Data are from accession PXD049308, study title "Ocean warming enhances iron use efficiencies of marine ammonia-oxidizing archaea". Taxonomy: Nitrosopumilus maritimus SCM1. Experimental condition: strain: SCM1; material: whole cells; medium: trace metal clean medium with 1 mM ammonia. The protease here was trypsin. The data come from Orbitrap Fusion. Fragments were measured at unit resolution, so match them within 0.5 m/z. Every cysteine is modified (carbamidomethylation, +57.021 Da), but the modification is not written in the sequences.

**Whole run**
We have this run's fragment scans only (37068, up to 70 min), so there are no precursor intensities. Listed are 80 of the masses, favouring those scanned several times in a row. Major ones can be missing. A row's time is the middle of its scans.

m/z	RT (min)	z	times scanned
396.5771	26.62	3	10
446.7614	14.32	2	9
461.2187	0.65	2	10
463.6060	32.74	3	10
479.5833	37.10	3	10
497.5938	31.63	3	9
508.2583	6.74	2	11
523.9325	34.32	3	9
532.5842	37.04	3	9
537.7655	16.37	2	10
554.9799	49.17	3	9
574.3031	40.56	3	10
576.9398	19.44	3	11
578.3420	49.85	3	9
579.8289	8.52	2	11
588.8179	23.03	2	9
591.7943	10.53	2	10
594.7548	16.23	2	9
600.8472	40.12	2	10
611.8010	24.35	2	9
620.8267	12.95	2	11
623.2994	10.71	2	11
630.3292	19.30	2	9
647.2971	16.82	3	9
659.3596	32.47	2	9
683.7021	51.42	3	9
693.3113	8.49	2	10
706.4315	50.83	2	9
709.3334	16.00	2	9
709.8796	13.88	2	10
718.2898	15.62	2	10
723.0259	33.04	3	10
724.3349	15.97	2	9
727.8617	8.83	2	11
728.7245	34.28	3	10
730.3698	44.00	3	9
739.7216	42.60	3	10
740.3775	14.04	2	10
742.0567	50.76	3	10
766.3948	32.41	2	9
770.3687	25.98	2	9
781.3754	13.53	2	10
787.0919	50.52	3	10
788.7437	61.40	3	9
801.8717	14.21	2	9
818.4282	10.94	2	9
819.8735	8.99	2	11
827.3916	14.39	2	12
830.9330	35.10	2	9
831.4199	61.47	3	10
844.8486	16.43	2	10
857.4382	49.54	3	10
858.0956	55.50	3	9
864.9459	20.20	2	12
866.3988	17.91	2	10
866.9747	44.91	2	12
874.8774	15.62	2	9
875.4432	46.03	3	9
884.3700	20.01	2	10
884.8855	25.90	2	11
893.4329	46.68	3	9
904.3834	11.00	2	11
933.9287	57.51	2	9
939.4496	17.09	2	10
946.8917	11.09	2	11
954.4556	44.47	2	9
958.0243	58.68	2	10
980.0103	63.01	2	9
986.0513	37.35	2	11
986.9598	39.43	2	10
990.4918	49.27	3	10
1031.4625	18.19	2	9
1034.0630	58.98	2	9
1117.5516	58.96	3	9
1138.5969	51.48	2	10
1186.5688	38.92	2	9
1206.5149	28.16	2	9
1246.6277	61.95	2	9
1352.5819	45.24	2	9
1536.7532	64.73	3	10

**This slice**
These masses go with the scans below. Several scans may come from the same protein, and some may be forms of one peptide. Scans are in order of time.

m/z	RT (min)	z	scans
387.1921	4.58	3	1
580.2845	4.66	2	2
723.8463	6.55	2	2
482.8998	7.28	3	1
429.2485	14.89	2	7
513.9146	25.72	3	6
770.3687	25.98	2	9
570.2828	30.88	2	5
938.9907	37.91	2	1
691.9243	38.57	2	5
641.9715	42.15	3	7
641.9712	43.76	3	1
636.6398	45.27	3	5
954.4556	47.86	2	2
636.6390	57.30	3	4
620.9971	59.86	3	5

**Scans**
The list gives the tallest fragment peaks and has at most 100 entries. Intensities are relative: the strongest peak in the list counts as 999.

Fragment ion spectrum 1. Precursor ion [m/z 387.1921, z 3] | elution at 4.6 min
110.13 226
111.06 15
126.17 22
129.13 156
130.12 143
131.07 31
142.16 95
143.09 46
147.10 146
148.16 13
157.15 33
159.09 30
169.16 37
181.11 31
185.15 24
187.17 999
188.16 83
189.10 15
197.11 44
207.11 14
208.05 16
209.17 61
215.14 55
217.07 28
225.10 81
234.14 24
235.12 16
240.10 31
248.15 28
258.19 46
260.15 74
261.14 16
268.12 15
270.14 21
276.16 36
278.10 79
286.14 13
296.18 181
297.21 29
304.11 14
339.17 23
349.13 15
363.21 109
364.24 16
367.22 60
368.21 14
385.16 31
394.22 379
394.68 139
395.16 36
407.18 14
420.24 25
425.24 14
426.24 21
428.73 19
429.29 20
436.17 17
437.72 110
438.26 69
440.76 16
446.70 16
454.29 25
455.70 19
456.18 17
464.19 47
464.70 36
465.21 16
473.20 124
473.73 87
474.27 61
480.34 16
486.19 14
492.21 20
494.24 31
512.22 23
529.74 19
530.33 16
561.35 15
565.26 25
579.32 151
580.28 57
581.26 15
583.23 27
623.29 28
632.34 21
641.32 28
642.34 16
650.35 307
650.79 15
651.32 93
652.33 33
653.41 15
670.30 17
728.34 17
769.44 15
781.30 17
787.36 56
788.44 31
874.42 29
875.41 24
Peptide call: TIASHASESEK - 0.99
Ion assignments: [(110.13, "H immonium"), (129.13, "y1-H2O"), (147.10, "y1"), (187.17, "a2"), (197.11, "b2-H2O"), (215.14, "b2"), (276.16, "y2"), (363.21, "y3"), (364.24, "y3 isotope"), (394.22, "y7²⁺"), (437.72, "y8²⁺"), (473.20, "y9²⁺"), (579.32, "y5"), (580.28, "y5 isotope"), (650.35, "y6"), (787.36, "y7"), (788.44, "y7 isotope"), (874.42, "y8")]

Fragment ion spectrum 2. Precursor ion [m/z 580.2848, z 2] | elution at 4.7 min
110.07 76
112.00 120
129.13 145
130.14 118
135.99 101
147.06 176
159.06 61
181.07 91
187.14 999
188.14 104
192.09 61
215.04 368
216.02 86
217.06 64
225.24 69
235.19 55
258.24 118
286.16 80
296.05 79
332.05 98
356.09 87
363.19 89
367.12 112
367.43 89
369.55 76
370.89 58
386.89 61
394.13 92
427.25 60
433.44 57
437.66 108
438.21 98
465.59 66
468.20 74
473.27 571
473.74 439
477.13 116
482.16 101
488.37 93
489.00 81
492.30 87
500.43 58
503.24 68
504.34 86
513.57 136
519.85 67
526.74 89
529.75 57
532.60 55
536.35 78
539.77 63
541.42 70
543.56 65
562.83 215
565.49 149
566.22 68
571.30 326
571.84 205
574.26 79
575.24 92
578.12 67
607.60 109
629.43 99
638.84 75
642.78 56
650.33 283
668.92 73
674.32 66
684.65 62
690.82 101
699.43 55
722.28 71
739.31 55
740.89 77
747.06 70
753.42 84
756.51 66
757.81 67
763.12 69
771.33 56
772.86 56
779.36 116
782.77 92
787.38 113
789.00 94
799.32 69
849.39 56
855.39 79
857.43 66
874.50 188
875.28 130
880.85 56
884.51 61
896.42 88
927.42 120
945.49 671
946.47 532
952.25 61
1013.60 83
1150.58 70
Same neutral mass as scan 1, at another charge and at about the same time. Shared peaks include that scan's y1, y3, y6, y7, y7²⁺, y8, y8²⁺ and y9²⁺.
Peptide call: TIASHASESEK - 0.99
Ion assignments: [(110.07, "H immonium"), (129.13, "y1-H2O"), (147.06, "y1"), (187.14, "a2"), (215.04, "b2"), (258.24, "a3"), (286.16, "b3"), (363.19, "y3"), (394.13, "y7²⁺"), (437.66, "y8²⁺"), (473.27, "y9²⁺"), (492.30, "y4"), (571.30, "prec-H2O²⁺"), (650.33, "y6"), (779.36, "b8-H2O"), (787.38, "y7"), (857.43, "y8-NH3"), (874.50, "y8"), (884.51, "b9"), (927.42, "y9-H2O"), (945.49, "y9"), (1013.60, "b10")]

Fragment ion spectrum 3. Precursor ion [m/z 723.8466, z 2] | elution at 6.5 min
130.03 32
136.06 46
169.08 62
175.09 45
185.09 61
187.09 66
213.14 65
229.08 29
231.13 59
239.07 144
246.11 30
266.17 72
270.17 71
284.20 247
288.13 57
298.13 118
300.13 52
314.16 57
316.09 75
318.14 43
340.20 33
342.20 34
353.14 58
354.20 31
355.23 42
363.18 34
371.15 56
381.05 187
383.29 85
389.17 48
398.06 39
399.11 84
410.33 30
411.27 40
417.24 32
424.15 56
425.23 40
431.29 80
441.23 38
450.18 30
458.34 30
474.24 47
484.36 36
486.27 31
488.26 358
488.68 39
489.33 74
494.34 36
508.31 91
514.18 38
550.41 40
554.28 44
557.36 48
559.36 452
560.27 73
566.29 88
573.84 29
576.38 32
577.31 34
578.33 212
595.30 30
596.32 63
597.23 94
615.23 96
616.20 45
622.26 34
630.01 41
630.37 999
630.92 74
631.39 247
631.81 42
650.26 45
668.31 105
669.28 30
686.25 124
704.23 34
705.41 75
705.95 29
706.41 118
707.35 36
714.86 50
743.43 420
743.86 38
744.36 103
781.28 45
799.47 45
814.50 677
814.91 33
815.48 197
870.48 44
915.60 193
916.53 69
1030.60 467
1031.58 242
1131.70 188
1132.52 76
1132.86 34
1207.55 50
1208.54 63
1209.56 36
Peptide call: EGETDTAIAAGGQAR - 0.99
Ion assignments: [(169.08, "b2-H2O"), (175.09, "y1"), (187.09, "b2"), (246.11, "y2"), (288.13, "a3"), (298.13, "b3-H2O"), (316.09, "b3"), (389.17, "a4"), (399.11, "b4-H2O"), (417.24, "b4"), (431.29, "y4"), (488.26, "y5"), (514.18, "b5-H2O"), (559.36, "y6"), (560.27, "y6 isotope"), (566.29, "y12²⁺"), (615.23, "b6-H2O"), (616.20, "b6-H2O isotope"), (630.37, "y7"), (686.25, "b7-H2O"), (704.23, "b7"), (743.43, "y8"), (799.47, "b8-H2O"), (814.50, "y9"), (870.48, "b9-H2O"), (915.60, "y10"), (916.53, "y10 isotope"), (1030.60, "y11"), (1031.58, "y11 isotope"), (1131.70, "y12"), (1132.52, "y12 isotope")]

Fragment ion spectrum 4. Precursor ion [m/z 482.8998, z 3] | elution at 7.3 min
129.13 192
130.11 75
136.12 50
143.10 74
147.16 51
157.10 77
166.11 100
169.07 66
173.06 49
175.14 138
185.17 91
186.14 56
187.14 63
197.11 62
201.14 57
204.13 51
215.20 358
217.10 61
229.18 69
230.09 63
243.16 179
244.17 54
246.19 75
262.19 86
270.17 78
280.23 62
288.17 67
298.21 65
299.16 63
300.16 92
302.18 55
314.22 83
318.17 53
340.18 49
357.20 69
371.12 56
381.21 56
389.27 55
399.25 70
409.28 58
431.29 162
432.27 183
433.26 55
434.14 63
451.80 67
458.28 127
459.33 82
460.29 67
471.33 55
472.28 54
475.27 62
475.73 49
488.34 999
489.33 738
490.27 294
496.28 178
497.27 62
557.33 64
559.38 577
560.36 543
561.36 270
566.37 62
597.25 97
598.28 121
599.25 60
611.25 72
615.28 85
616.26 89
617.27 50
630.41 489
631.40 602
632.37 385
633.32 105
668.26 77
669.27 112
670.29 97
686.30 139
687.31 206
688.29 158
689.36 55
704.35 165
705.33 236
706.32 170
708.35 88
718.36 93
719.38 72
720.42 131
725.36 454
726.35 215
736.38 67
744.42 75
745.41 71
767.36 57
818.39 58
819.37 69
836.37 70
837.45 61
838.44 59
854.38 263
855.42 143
The same neutral mass as scan 3, in a different charge state. The peaks in common include scan 3's b7, y1, y2, y4, y5, y6, y7 and y12²⁺.
Peptide call: EGETDTAIAAGGQAR - 0.99
Ion assignments: [(175.14, "y1"), (187.14, "b2"), (229.18, "y2-NH3"), (246.19, "y2"), (288.17, "a3"), (298.21, "b3-H2O"), (431.29, "y4"), (458.28, "y10²⁺"), (488.34, "y5"), (559.38, "y6"), (566.37, "y12²⁺"), (615.28, "b6-H2O"), (630.41, "y7"), (686.30, "b7-H2O"), (704.35, "b7")]

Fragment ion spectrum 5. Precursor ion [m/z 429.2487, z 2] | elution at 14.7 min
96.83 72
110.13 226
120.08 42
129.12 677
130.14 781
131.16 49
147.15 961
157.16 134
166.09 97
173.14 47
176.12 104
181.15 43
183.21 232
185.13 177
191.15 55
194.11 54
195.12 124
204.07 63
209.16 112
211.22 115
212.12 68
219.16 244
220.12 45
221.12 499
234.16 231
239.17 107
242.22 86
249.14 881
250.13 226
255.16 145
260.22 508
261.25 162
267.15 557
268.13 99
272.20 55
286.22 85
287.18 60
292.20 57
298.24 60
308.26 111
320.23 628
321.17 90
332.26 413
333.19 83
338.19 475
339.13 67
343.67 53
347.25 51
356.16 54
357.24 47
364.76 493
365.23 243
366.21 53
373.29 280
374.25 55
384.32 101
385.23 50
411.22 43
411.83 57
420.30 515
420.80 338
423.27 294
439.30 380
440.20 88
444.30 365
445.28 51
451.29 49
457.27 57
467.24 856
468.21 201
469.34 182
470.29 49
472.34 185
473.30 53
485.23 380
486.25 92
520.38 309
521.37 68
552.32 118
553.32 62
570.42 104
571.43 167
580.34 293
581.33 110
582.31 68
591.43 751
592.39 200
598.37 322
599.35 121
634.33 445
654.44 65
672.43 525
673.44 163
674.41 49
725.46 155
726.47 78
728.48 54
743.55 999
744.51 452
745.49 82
Peptide call: EHAFLLK - 0.99
Ion assignments: [(110.13, "H immonium"), (120.08, "F immonium"), (129.12, "y1-H2O"), (147.15, "y1"), (239.17, "a2"), (242.22, "y2-H2O"), (249.14, "b2-H2O"), (260.22, "y2"), (267.15, "b2"), (320.23, "b3-H2O"), (338.19, "b3"), (364.76, "y6²⁺"), (373.29, "y3"), (374.25, "y3 isotope"), (420.30, "prec-H2O²⁺"), (457.27, "a4"), (467.24, "b4-H2O"), (468.21, "b4-H2O isotope"), (485.23, "b4"), (486.25, "b4 isotope"), (520.38, "y4"), (521.37, "y4 isotope"), (580.34, "b5-H2O"), (581.33, "b5-H2O isotope"), (591.43, "y5"), (592.39, "y5 isotope"), (598.37, "b5"), (599.35, "b5 isotope"), (728.48, "y6")]

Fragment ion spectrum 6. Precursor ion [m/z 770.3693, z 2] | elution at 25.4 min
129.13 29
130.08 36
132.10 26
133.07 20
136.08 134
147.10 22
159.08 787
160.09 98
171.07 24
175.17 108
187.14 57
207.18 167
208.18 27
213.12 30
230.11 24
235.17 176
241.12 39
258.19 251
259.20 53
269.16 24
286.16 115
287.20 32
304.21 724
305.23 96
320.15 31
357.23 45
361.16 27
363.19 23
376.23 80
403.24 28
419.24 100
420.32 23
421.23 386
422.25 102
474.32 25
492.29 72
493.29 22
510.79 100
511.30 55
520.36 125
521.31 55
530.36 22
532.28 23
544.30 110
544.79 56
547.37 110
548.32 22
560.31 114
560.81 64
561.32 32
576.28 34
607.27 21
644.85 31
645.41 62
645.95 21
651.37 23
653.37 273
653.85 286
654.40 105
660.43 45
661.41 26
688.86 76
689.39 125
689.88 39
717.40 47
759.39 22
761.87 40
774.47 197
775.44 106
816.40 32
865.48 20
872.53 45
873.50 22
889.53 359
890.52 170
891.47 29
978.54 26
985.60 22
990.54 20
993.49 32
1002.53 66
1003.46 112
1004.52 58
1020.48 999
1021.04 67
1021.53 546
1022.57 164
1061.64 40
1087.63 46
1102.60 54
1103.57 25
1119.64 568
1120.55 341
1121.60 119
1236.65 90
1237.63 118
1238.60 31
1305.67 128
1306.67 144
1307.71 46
Peptide call: YAWVMDNIKDER - 0.99
Ion assignments: [(159.08, "W immonium"), (175.17, "y1"), (207.18, "a2"), (235.17, "b2"), (286.16, "y2-H2O"), (304.21, "y2"), (403.24, "b3-H2O"), (419.24, "y3"), (420.32, "y3 isotope"), (421.23, "b3"), (422.25, "b3 isotope"), (492.29, "a4"), (510.79, "y8²⁺"), (520.36, "b4"), (521.31, "b4 isotope"), (530.36, "y4-NH3"), (547.37, "y4"), (548.32, "y4 isotope"), (560.31, "y9²⁺"), (651.37, "b5"), (653.37, "y10²⁺"), (660.43, "y5"), (688.86, "y11²⁺"), (774.47, "y6"), (775.44, "y6 isotope"), (872.53, "y7-NH3"), (873.50, "y7-NH3 isotope"), (889.53, "y7"), (890.52, "y7 isotope"), (993.49, "b8"), (1002.53, "y8-H2O"), (1003.46, "y8-NH3"), (1004.52, "y8-NH3 isotope"), (1020.48, "y8"), (1102.60, "y9-NH3"), (1119.64, "y9"), (1120.55, "y9 isotope"), (1121.60, "b9"), (1236.65, "b10"), (1305.67, "y10")]

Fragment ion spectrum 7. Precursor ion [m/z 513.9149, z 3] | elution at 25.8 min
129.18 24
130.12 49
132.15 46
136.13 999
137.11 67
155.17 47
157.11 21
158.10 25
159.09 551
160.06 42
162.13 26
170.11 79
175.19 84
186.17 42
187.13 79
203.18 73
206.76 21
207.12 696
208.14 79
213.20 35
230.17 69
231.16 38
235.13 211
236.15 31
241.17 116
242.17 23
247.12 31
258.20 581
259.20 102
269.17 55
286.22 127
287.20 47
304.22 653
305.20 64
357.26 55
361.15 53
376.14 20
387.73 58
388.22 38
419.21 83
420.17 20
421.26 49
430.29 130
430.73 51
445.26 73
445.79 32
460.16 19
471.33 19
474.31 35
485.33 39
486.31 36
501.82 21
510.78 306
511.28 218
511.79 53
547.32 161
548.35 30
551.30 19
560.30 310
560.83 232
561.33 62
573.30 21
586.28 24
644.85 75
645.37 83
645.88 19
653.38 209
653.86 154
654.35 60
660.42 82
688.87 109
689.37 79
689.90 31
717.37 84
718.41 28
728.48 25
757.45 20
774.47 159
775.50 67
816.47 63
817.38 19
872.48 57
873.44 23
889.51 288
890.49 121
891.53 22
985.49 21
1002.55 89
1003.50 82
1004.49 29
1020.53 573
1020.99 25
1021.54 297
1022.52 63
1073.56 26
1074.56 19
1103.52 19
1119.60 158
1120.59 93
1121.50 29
The same neutral mass as scan 6, in a different charge state and at about the same time. Shared peaks include scan 6's y6, y7, y8, y8²⁺, y9, y9²⁺, y10²⁺ and y11²⁺.
Peptide call: YAWVMDNIKDER - 0.99
Ion assignments: [(136.13, "Y immonium"), (157.11, "y1-H2O"), (158.10, "y1-NH3"), (159.09, "W immonium"), (175.19, "y1"), (207.12, "a2"), (235.13, "b2"), (286.22, "y2-H2O"), (304.22, "y2"), (387.73, "y6²⁺"), (419.21, "y3"), (420.17, "y3 isotope"), (421.26, "b3"), (445.26, "y7²⁺"), (510.78, "y8²⁺"), (547.32, "y4"), (548.35, "y4 isotope"), (560.30, "y9²⁺"), (653.38, "y10²⁺"), (660.42, "y5"), (688.87, "y11²⁺"), (774.47, "y6"), (775.50, "y6 isotope"), (889.51, "y7"), (890.49, "y7 isotope"), (1002.55, "y8-H2O"), (1020.53, "y8"), (1119.60, "y9"), (1120.59, "y9 isotope")]

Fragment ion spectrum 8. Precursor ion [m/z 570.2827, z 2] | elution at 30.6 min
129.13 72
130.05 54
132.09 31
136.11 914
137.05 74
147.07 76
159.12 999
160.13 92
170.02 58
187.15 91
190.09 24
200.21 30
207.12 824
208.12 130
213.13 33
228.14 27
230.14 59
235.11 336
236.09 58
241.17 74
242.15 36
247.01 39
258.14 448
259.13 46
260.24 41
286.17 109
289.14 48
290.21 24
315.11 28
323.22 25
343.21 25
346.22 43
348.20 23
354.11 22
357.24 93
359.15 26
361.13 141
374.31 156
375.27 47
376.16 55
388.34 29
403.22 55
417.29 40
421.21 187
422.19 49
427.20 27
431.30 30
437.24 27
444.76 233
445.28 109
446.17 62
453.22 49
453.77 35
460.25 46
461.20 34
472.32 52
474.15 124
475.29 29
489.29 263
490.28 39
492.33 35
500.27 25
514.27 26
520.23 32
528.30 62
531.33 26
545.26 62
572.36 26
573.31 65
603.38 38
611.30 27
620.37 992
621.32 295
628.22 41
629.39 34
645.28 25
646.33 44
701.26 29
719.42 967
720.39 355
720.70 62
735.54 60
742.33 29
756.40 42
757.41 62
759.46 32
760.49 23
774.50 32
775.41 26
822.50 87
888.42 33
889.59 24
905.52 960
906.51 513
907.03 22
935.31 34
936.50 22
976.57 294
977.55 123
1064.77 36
Relative to scan 7, the neutral mass is about 400.17 Da lighter. Shared peaks include scan 7's b2 and b3. Moved by the same mass: that scan's y4 to 147.07 (y1 here), y5 to 260.24 (y2 here), y6 to 374.31 (y3 here), y7 to 489.29 (y4 here), y8 to 620.37 (y5 here).
Peptide call: YAWVMDNIK - 0.99
Ion assignments: [(129.13, "y1-H2O"), (147.07, "y1"), (159.12, "W immonium"), (207.12, "a2"), (235.11, "b2"), (260.24, "y2"), (357.24, "y3-NH3"), (374.31, "y3"), (375.27, "y3 isotope"), (403.22, "b3-H2O"), (421.21, "b3"), (422.19, "b3 isotope"), (472.32, "y4-NH3"), (489.29, "y4"), (490.28, "y4 isotope"), (492.33, "a4"), (520.23, "b4"), (603.38, "y5-NH3"), (620.37, "y5"), (621.32, "y5 isotope"), (719.42, "y6"), (720.39, "y6 isotope"), (905.52, "y7"), (906.51, "y7 isotope"), (976.57, "y8"), (977.55, "y8 isotope")]

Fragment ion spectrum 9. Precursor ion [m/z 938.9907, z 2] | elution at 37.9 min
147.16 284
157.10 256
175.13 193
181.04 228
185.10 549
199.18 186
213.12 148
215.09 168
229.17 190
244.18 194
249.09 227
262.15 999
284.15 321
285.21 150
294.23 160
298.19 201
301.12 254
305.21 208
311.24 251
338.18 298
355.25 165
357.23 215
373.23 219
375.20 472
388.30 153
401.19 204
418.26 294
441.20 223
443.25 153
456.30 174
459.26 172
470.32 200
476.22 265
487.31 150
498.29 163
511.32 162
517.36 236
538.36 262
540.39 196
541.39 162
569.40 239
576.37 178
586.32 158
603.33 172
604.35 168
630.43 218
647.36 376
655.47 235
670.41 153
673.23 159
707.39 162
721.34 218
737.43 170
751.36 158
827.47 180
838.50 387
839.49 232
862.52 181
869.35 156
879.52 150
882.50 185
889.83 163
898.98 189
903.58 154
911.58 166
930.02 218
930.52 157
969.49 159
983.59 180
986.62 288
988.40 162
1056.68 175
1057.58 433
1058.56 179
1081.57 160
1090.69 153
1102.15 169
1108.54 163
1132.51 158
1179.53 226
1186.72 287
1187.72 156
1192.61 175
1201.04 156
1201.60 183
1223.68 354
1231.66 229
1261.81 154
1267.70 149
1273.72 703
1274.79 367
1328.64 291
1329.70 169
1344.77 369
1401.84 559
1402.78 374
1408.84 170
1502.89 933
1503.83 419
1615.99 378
Peptide call: NM(ox)ITGASEADAAVLVLSAK - 0.99
Ion assignments: [(147.16, "y1"), (244.18, "b2-H2O"), (262.15, "b2"), (305.21, "y3"), (357.23, "b3-H2O"), (375.20, "b3"), (418.26, "y4"), (459.26, "b4-NH3"), (476.22, "b4"), (517.36, "y5"), (576.37, "a6"), (586.32, "b6-H2O"), (604.35, "b6"), (630.43, "y6"), (673.23, "b7-H2O or y14²⁺"), (930.02, "prec-H2O²⁺"), (986.62, "y10"), (988.40, "b10-H2O"), (1057.58, "y11"), (1058.56, "y11 isotope"), (1186.72, "y12"), (1187.72, "y12 isotope"), (1273.72, "y13"), (1274.79, "y13 isotope"), (1344.77, "y14"), (1401.84, "y15"), (1402.78, "y15 isotope"), (1502.89, "y16"), (1503.83, "y16 isotope"), (1615.99, "y17")]

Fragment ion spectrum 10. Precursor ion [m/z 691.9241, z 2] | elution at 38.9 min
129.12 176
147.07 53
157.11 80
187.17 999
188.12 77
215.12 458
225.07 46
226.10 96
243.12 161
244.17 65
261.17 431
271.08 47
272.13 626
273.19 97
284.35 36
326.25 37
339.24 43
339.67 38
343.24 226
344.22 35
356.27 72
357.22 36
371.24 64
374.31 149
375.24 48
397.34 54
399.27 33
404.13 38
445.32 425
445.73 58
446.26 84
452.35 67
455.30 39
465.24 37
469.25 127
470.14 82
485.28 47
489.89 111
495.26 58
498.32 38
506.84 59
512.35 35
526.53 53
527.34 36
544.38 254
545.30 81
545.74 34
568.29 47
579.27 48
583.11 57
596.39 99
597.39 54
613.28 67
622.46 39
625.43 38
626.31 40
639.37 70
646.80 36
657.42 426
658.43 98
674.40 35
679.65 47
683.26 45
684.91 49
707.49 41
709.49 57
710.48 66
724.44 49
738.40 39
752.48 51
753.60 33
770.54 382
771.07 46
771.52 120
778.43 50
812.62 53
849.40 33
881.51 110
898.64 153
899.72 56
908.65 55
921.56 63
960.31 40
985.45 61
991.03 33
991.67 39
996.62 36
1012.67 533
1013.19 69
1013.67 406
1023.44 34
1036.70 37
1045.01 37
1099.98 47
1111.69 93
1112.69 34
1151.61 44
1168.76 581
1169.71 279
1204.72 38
Peptide call: TLGVNQLIVAINK - 0.99
Ion assignments: [(129.12, "y1-H2O"), (147.07, "y1"), (187.17, "a2"), (215.12, "b2"), (243.12, "y2-H2O"), (261.17, "y2"), (272.13, "b3"), (343.24, "a4"), (356.27, "y3-H2O"), (371.24, "b4"), (374.31, "y3"), (375.24, "y3 isotope"), (445.32, "y4"), (485.28, "b5"), (544.38, "y5"), (545.30, "y5 isotope"), (596.39, "b6-NH3"), (613.28, "b6"), (657.42, "y6"), (658.43, "y6 isotope"), (709.49, "b7-NH3"), (770.54, "y7"), (881.51, "y8-NH3"), (898.64, "y8"), (899.72, "y8 isotope"), (921.56, "b9-NH3"), (991.67, "b10-H2O"), (1012.67, "y9"), (1111.69, "y10"), (1112.69, "y10 isotope"), (1168.76, "y11"), (1169.71, "y11 isotope")]

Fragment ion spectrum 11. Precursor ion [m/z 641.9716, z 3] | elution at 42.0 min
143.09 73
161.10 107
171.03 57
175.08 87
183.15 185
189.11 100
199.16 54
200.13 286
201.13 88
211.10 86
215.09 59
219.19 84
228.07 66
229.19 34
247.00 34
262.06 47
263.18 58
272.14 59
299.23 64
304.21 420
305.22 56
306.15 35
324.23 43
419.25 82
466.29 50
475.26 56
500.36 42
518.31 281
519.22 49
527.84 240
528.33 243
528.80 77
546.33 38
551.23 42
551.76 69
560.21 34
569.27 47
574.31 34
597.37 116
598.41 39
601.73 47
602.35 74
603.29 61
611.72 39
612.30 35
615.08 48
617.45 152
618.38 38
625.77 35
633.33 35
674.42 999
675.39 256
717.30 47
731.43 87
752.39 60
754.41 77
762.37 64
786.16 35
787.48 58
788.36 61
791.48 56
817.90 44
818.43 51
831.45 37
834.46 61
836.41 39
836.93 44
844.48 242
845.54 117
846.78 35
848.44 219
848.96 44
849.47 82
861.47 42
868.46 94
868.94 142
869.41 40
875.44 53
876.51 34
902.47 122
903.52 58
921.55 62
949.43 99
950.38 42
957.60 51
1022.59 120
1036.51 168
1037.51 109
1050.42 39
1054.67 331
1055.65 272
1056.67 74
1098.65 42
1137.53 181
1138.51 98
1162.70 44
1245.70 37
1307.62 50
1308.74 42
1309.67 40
Peptide call: STTMGHFLM(ox)DLGVVDER - 0.99
Ion assignments: [(161.10, "a2"), (175.08, "y1"), (189.11, "b2"), (211.10, "b4²⁺"), (272.14, "b3-H2O"), (304.21, "y2"), (419.25, "y3"), (518.31, "y4"), (519.22, "y4 isotope"), (569.27, "b10²⁺"), (597.37, "b6-H2O"), (598.41, "b6-H2O isotope"), (617.45, "y5"), (618.38, "y5 isotope"), (674.42, "y6"), (675.39, "y6 isotope"), (752.39, "y13²⁺"), (762.37, "b7"), (787.48, "y7"), (817.90, "y14²⁺"), (868.46, "y15²⁺"), (902.47, "y8"), (903.52, "y8 isotope"), (1022.59, "b9"), (1137.53, "b10"), (1138.51, "b10 isotope"), (1162.70, "y10"), (1307.62, "b12"), (1308.74, "b12 isotope")]

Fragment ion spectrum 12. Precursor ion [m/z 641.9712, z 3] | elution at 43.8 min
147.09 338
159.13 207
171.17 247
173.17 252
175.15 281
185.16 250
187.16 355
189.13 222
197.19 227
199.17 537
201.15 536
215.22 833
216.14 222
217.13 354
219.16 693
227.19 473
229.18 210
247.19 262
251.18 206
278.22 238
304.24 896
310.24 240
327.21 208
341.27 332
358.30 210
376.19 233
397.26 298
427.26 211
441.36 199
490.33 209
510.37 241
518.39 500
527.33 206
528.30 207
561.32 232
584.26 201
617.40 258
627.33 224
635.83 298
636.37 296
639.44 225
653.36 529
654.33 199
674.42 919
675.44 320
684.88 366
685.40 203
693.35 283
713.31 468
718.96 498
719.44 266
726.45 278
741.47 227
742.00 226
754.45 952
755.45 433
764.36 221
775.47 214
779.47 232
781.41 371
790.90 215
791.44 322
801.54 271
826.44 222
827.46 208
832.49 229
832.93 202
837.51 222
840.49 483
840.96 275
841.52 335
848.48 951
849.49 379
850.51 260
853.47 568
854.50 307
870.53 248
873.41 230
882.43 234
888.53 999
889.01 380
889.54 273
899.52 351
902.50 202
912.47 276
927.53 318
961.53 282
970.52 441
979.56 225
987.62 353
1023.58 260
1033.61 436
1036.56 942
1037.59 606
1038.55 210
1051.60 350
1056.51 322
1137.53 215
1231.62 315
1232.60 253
Same precursor as scan 11, but 2 min later. A modification may sit on another residue here, which would move the fragments between the two sites. The peaks in common include scan 11's b2, b10, y1, y2, y4, y5, y6 and y8.
Peptide call: STTM(ox)GHFLMDLGVVDER - 0.80 / STTMGHFLM(ox)DLGVVDER - 0.05
The peaks do not settle the modification site.
Ion assignments (first sequence): [(171.17, "b2-H2O"), (175.15, "y1"), (189.13, "b2"), (304.24, "y2"), (518.39, "y4"), (617.40, "y5"), (636.37, "prec-H2O³⁺"), (674.42, "y6"), (675.44, "y6 isotope"), (902.50, "y8"), (1033.61, "y9"), (1137.53, "b10")]

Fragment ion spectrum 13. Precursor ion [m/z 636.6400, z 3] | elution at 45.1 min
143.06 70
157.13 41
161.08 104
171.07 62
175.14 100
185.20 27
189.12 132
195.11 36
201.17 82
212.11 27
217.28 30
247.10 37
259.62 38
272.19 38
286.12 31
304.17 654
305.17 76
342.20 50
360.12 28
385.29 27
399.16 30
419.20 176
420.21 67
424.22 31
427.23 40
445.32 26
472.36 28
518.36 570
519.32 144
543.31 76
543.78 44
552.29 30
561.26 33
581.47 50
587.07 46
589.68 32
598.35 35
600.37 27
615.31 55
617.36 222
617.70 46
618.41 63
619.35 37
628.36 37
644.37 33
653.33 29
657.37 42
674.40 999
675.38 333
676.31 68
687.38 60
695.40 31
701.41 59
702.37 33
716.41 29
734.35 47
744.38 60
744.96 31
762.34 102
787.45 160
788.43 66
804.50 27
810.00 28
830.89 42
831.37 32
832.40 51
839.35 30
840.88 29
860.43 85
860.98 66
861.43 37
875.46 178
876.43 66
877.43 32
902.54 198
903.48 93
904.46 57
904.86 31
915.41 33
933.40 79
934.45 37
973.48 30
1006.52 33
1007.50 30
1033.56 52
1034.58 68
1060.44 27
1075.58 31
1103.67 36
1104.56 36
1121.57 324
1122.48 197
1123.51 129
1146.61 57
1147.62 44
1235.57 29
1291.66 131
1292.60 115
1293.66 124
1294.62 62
Compared with scan 11, this peptide measures about 15.99 Da lighter. Shared peaks include that scan's y1, y2, y3, y4, y5, y6, y7 and y8. Shifted by that mass, divided by the ion's charge: scan 11's b9 to 1006.52, b10 to 1121.57, b10²⁺ to 561.26, b12 to 1291.66, y10 to 1146.61.
Peptide call: STTMGHFLMDLGVVDER - 0.99
Ion assignments: [(157.13, "y1-H2O"), (161.08, "a2"), (171.07, "b2-H2O"), (175.14, "y1"), (189.12, "b2"), (272.19, "b3-H2O"), (304.17, "y2"), (419.20, "y3"), (420.21, "y3 isotope"), (518.36, "y4"), (519.32, "y4 isotope"), (561.26, "b10²⁺"), (600.37, "y5-NH3"), (615.31, "b6"), (617.36, "y5"), (657.37, "y6-NH3"), (674.40, "y6"), (675.38, "y6 isotope"), (762.34, "b7"), (787.45, "y7"), (788.43, "y7 isotope"), (810.00, "y14²⁺"), (860.43, "y15²⁺"), (875.46, "b8"), (876.43, "b8 isotope"), (902.54, "y8"), (903.48, "y8 isotope"), (1006.52, "b9"), (1033.56, "y9"), (1121.57, "b10"), (1122.48, "b10 isotope"), (1146.61, "y10"), (1147.62, "y10 isotope"), (1291.66, "b12"), (1292.60, "b12 isotope"), (1293.66, "y11"), (1294.62, "y11 isotope")]

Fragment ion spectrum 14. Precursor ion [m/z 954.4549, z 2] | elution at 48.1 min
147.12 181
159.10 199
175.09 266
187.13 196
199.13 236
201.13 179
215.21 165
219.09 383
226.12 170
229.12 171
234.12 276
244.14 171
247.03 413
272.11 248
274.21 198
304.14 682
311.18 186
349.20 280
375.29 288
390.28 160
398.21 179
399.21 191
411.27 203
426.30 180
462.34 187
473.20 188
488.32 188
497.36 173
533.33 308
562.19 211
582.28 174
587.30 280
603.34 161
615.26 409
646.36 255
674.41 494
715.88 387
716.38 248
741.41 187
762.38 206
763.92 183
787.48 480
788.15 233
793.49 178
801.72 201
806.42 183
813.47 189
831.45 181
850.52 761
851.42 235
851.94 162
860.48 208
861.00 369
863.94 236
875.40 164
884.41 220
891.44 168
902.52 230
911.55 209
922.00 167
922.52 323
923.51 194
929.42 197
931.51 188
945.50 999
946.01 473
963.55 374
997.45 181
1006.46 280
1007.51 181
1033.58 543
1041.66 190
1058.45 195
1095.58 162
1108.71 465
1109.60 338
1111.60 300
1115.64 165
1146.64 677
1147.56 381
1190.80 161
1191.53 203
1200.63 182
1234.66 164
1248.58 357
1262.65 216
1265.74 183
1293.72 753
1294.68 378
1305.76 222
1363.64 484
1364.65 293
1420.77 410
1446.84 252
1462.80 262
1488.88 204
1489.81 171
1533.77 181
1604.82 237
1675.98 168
The same neutral mass as scan 13, in a different charge state, but 3 min later. Recurring here: that scan's y2, y6, y7, y8, y9, y10, y11 and y15²⁺.
Peptide call: STTMGHFLMDLGVVDER - 0.99
Ion assignments: [(175.09, "y1"), (272.11, "b3-H2O"), (304.14, "y2"), (587.30, "a6"), (615.26, "b6"), (674.41, "y6"), (715.88, "y12²⁺"), (762.38, "b7"), (787.48, "y7"), (860.48, "y15²⁺"), (875.40, "b8"), (902.52, "y8"), (945.50, "prec-H2O²⁺"), (1006.46, "b9"), (1007.51, "b9 isotope"), (1033.58, "y9"), (1146.64, "y10"), (1147.56, "y10 isotope"), (1234.66, "b11"), (1293.72, "y11"), (1294.68, "y11 isotope"), (1604.82, "b15")]

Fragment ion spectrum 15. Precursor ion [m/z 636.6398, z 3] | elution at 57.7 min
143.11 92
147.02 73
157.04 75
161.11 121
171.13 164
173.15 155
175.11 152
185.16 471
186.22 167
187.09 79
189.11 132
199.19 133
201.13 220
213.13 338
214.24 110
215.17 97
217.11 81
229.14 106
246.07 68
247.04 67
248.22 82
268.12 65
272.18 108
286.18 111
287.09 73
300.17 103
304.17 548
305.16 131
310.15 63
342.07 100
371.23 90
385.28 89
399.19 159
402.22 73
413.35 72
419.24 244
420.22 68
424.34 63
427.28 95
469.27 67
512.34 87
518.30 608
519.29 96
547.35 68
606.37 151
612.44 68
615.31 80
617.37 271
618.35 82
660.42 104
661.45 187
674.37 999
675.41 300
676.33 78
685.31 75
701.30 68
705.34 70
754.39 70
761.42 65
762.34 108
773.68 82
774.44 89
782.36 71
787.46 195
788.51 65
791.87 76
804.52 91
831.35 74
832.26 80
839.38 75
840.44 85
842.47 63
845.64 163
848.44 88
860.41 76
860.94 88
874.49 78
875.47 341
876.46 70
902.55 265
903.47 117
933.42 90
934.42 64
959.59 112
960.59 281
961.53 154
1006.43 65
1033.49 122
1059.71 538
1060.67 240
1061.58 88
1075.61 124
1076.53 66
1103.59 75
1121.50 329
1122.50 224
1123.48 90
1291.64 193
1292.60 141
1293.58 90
The same precursor as scan 13, but 13 min later. Recurring here: scan 13's y3, y4, y5, y6, y7, y8, y9 and y15²⁺.
Peptide call: STTMGHFLMDLGVVDER - 0.99
Ion assignments: [(161.11, "a2"), (171.13, "b2-H2O"), (175.11, "y1"), (189.11, "b2"), (272.18, "b3-H2O"), (286.18, "y2-H2O"), (304.17, "y2"), (402.22, "y3-NH3"), (419.24, "y3"), (420.22, "y3 isotope"), (518.30, "y4"), (519.29, "y4 isotope"), (615.31, "b6"), (617.37, "y5"), (618.35, "y5 isotope"), (674.37, "y6"), (675.41, "y6 isotope"), (762.34, "b7"), (787.46, "y7"), (788.51, "y7 isotope"), (860.41, "y15²⁺"), (875.47, "b8"), (876.46, "b8 isotope"), (902.55, "y8"), (903.47, "y8 isotope"), (1006.43, "b9"), (1033.49, "y9"), (1103.59, "b10-H2O"), (1121.50, "b10"), (1122.50, "b10 isotope"), (1291.64, "b12"), (1292.60, "b12 isotope")]

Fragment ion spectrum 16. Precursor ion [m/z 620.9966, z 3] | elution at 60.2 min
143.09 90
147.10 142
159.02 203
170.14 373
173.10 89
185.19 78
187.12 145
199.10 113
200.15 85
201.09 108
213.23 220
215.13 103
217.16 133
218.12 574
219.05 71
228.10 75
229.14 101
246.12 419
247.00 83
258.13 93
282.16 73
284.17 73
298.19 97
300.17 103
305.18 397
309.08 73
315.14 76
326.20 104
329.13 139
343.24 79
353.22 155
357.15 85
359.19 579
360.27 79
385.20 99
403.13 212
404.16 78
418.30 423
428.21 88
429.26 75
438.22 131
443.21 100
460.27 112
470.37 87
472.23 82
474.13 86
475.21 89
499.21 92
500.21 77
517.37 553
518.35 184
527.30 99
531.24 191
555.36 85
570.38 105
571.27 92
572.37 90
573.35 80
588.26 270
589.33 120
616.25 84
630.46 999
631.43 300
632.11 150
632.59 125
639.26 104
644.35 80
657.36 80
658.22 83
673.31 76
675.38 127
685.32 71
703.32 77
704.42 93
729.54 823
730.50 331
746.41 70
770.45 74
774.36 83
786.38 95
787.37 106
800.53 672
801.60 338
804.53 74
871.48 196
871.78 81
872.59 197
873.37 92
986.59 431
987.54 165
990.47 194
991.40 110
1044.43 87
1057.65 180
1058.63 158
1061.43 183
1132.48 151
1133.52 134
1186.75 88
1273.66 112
Against scan 9, this peptide measures about 16.00 Da lighter. Shared peaks include that scan's y3, y4, y5, y6, y10, y11, y12 and y13. Shifted by that mass: that scan's b2 to 246.12, b3 to 359.19, b4 to 460.27, b6 to 588.26.
Peptide call: NMITGASEADAAVLVLSAK - 0.99
Ion assignments: [(147.10, "y1"), (218.12, "y2 or a2"), (228.10, "b2-H2O"), (246.12, "b2"), (305.18, "y3"), (359.19, "b3"), (360.27, "b3 isotope"), (418.30, "y4"), (438.22, "b9²⁺"), (443.21, "b4-NH3"), (460.27, "b4"), (499.21, "b5-H2O"), (517.37, "y5"), (518.35, "y5 isotope"), (531.24, "b11²⁺"), (588.26, "b6"), (589.33, "b6 isotope"), (616.25, "b13²⁺"), (630.46, "y6"), (631.43, "y6 isotope"), (657.36, "b7-H2O"), (675.38, "b7"), (729.54, "y7"), (730.50, "y7 isotope"), (786.38, "b8-H2O"), (787.37, "b8-NH3"), (800.53, "y8"), (801.60, "y8 isotope"), (804.53, "b8"), (986.59, "y10"), (987.54, "y10 isotope"), (990.47, "b10"), (991.40, "b10 isotope"), (1057.65, "y11"), (1061.43, "b11"), (1132.48, "b12"), (1133.52, "b12 isotope"), (1186.75, "y12"), (1273.66, "y13")]

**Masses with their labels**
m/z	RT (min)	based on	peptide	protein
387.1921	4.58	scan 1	TIASHASESEK	tuf
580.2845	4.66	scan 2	TIASHASESEK	tuf
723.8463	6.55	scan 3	EGETDTAIAAGGQAR	tuf
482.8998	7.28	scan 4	EGETDTAIAAGGQAR	tuf
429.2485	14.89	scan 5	EHAFLLK	tuf
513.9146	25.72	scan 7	YAWVMDNIKDER	tuf
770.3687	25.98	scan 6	YAWVMDNIKDER	tuf
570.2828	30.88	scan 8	YAWVMDNIK	tuf
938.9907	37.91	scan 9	NM(ox)ITGASEADAAVLVLSAK	tuf
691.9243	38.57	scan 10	TLGVNQLIVAINK	tuf
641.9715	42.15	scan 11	STTMGHFLM(ox)DLGVVDER	tuf
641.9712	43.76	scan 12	STTM(ox)GHFLMDLGVVDER (site uncertain)	tuf
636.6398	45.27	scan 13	STTMGHFLMDLGVVDER	tuf
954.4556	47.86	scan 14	STTMGHFLMDLGVVDER	tuf
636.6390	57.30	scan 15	STTMGHFLMDLGVVDER	tuf
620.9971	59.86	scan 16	NMITGASEADAAVLVLSAK	tuf

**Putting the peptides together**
- Scans 1, 2, 3, 4, 5, 6, 7, 8, 9, 10, 11, 12, 13, 14, 15 and 16: 8 peptides of Elongation factor 1-alpha (tuf, A9A3J8). These scans cover residues 20-47, 56-67 and 101-154 of its 432 residues.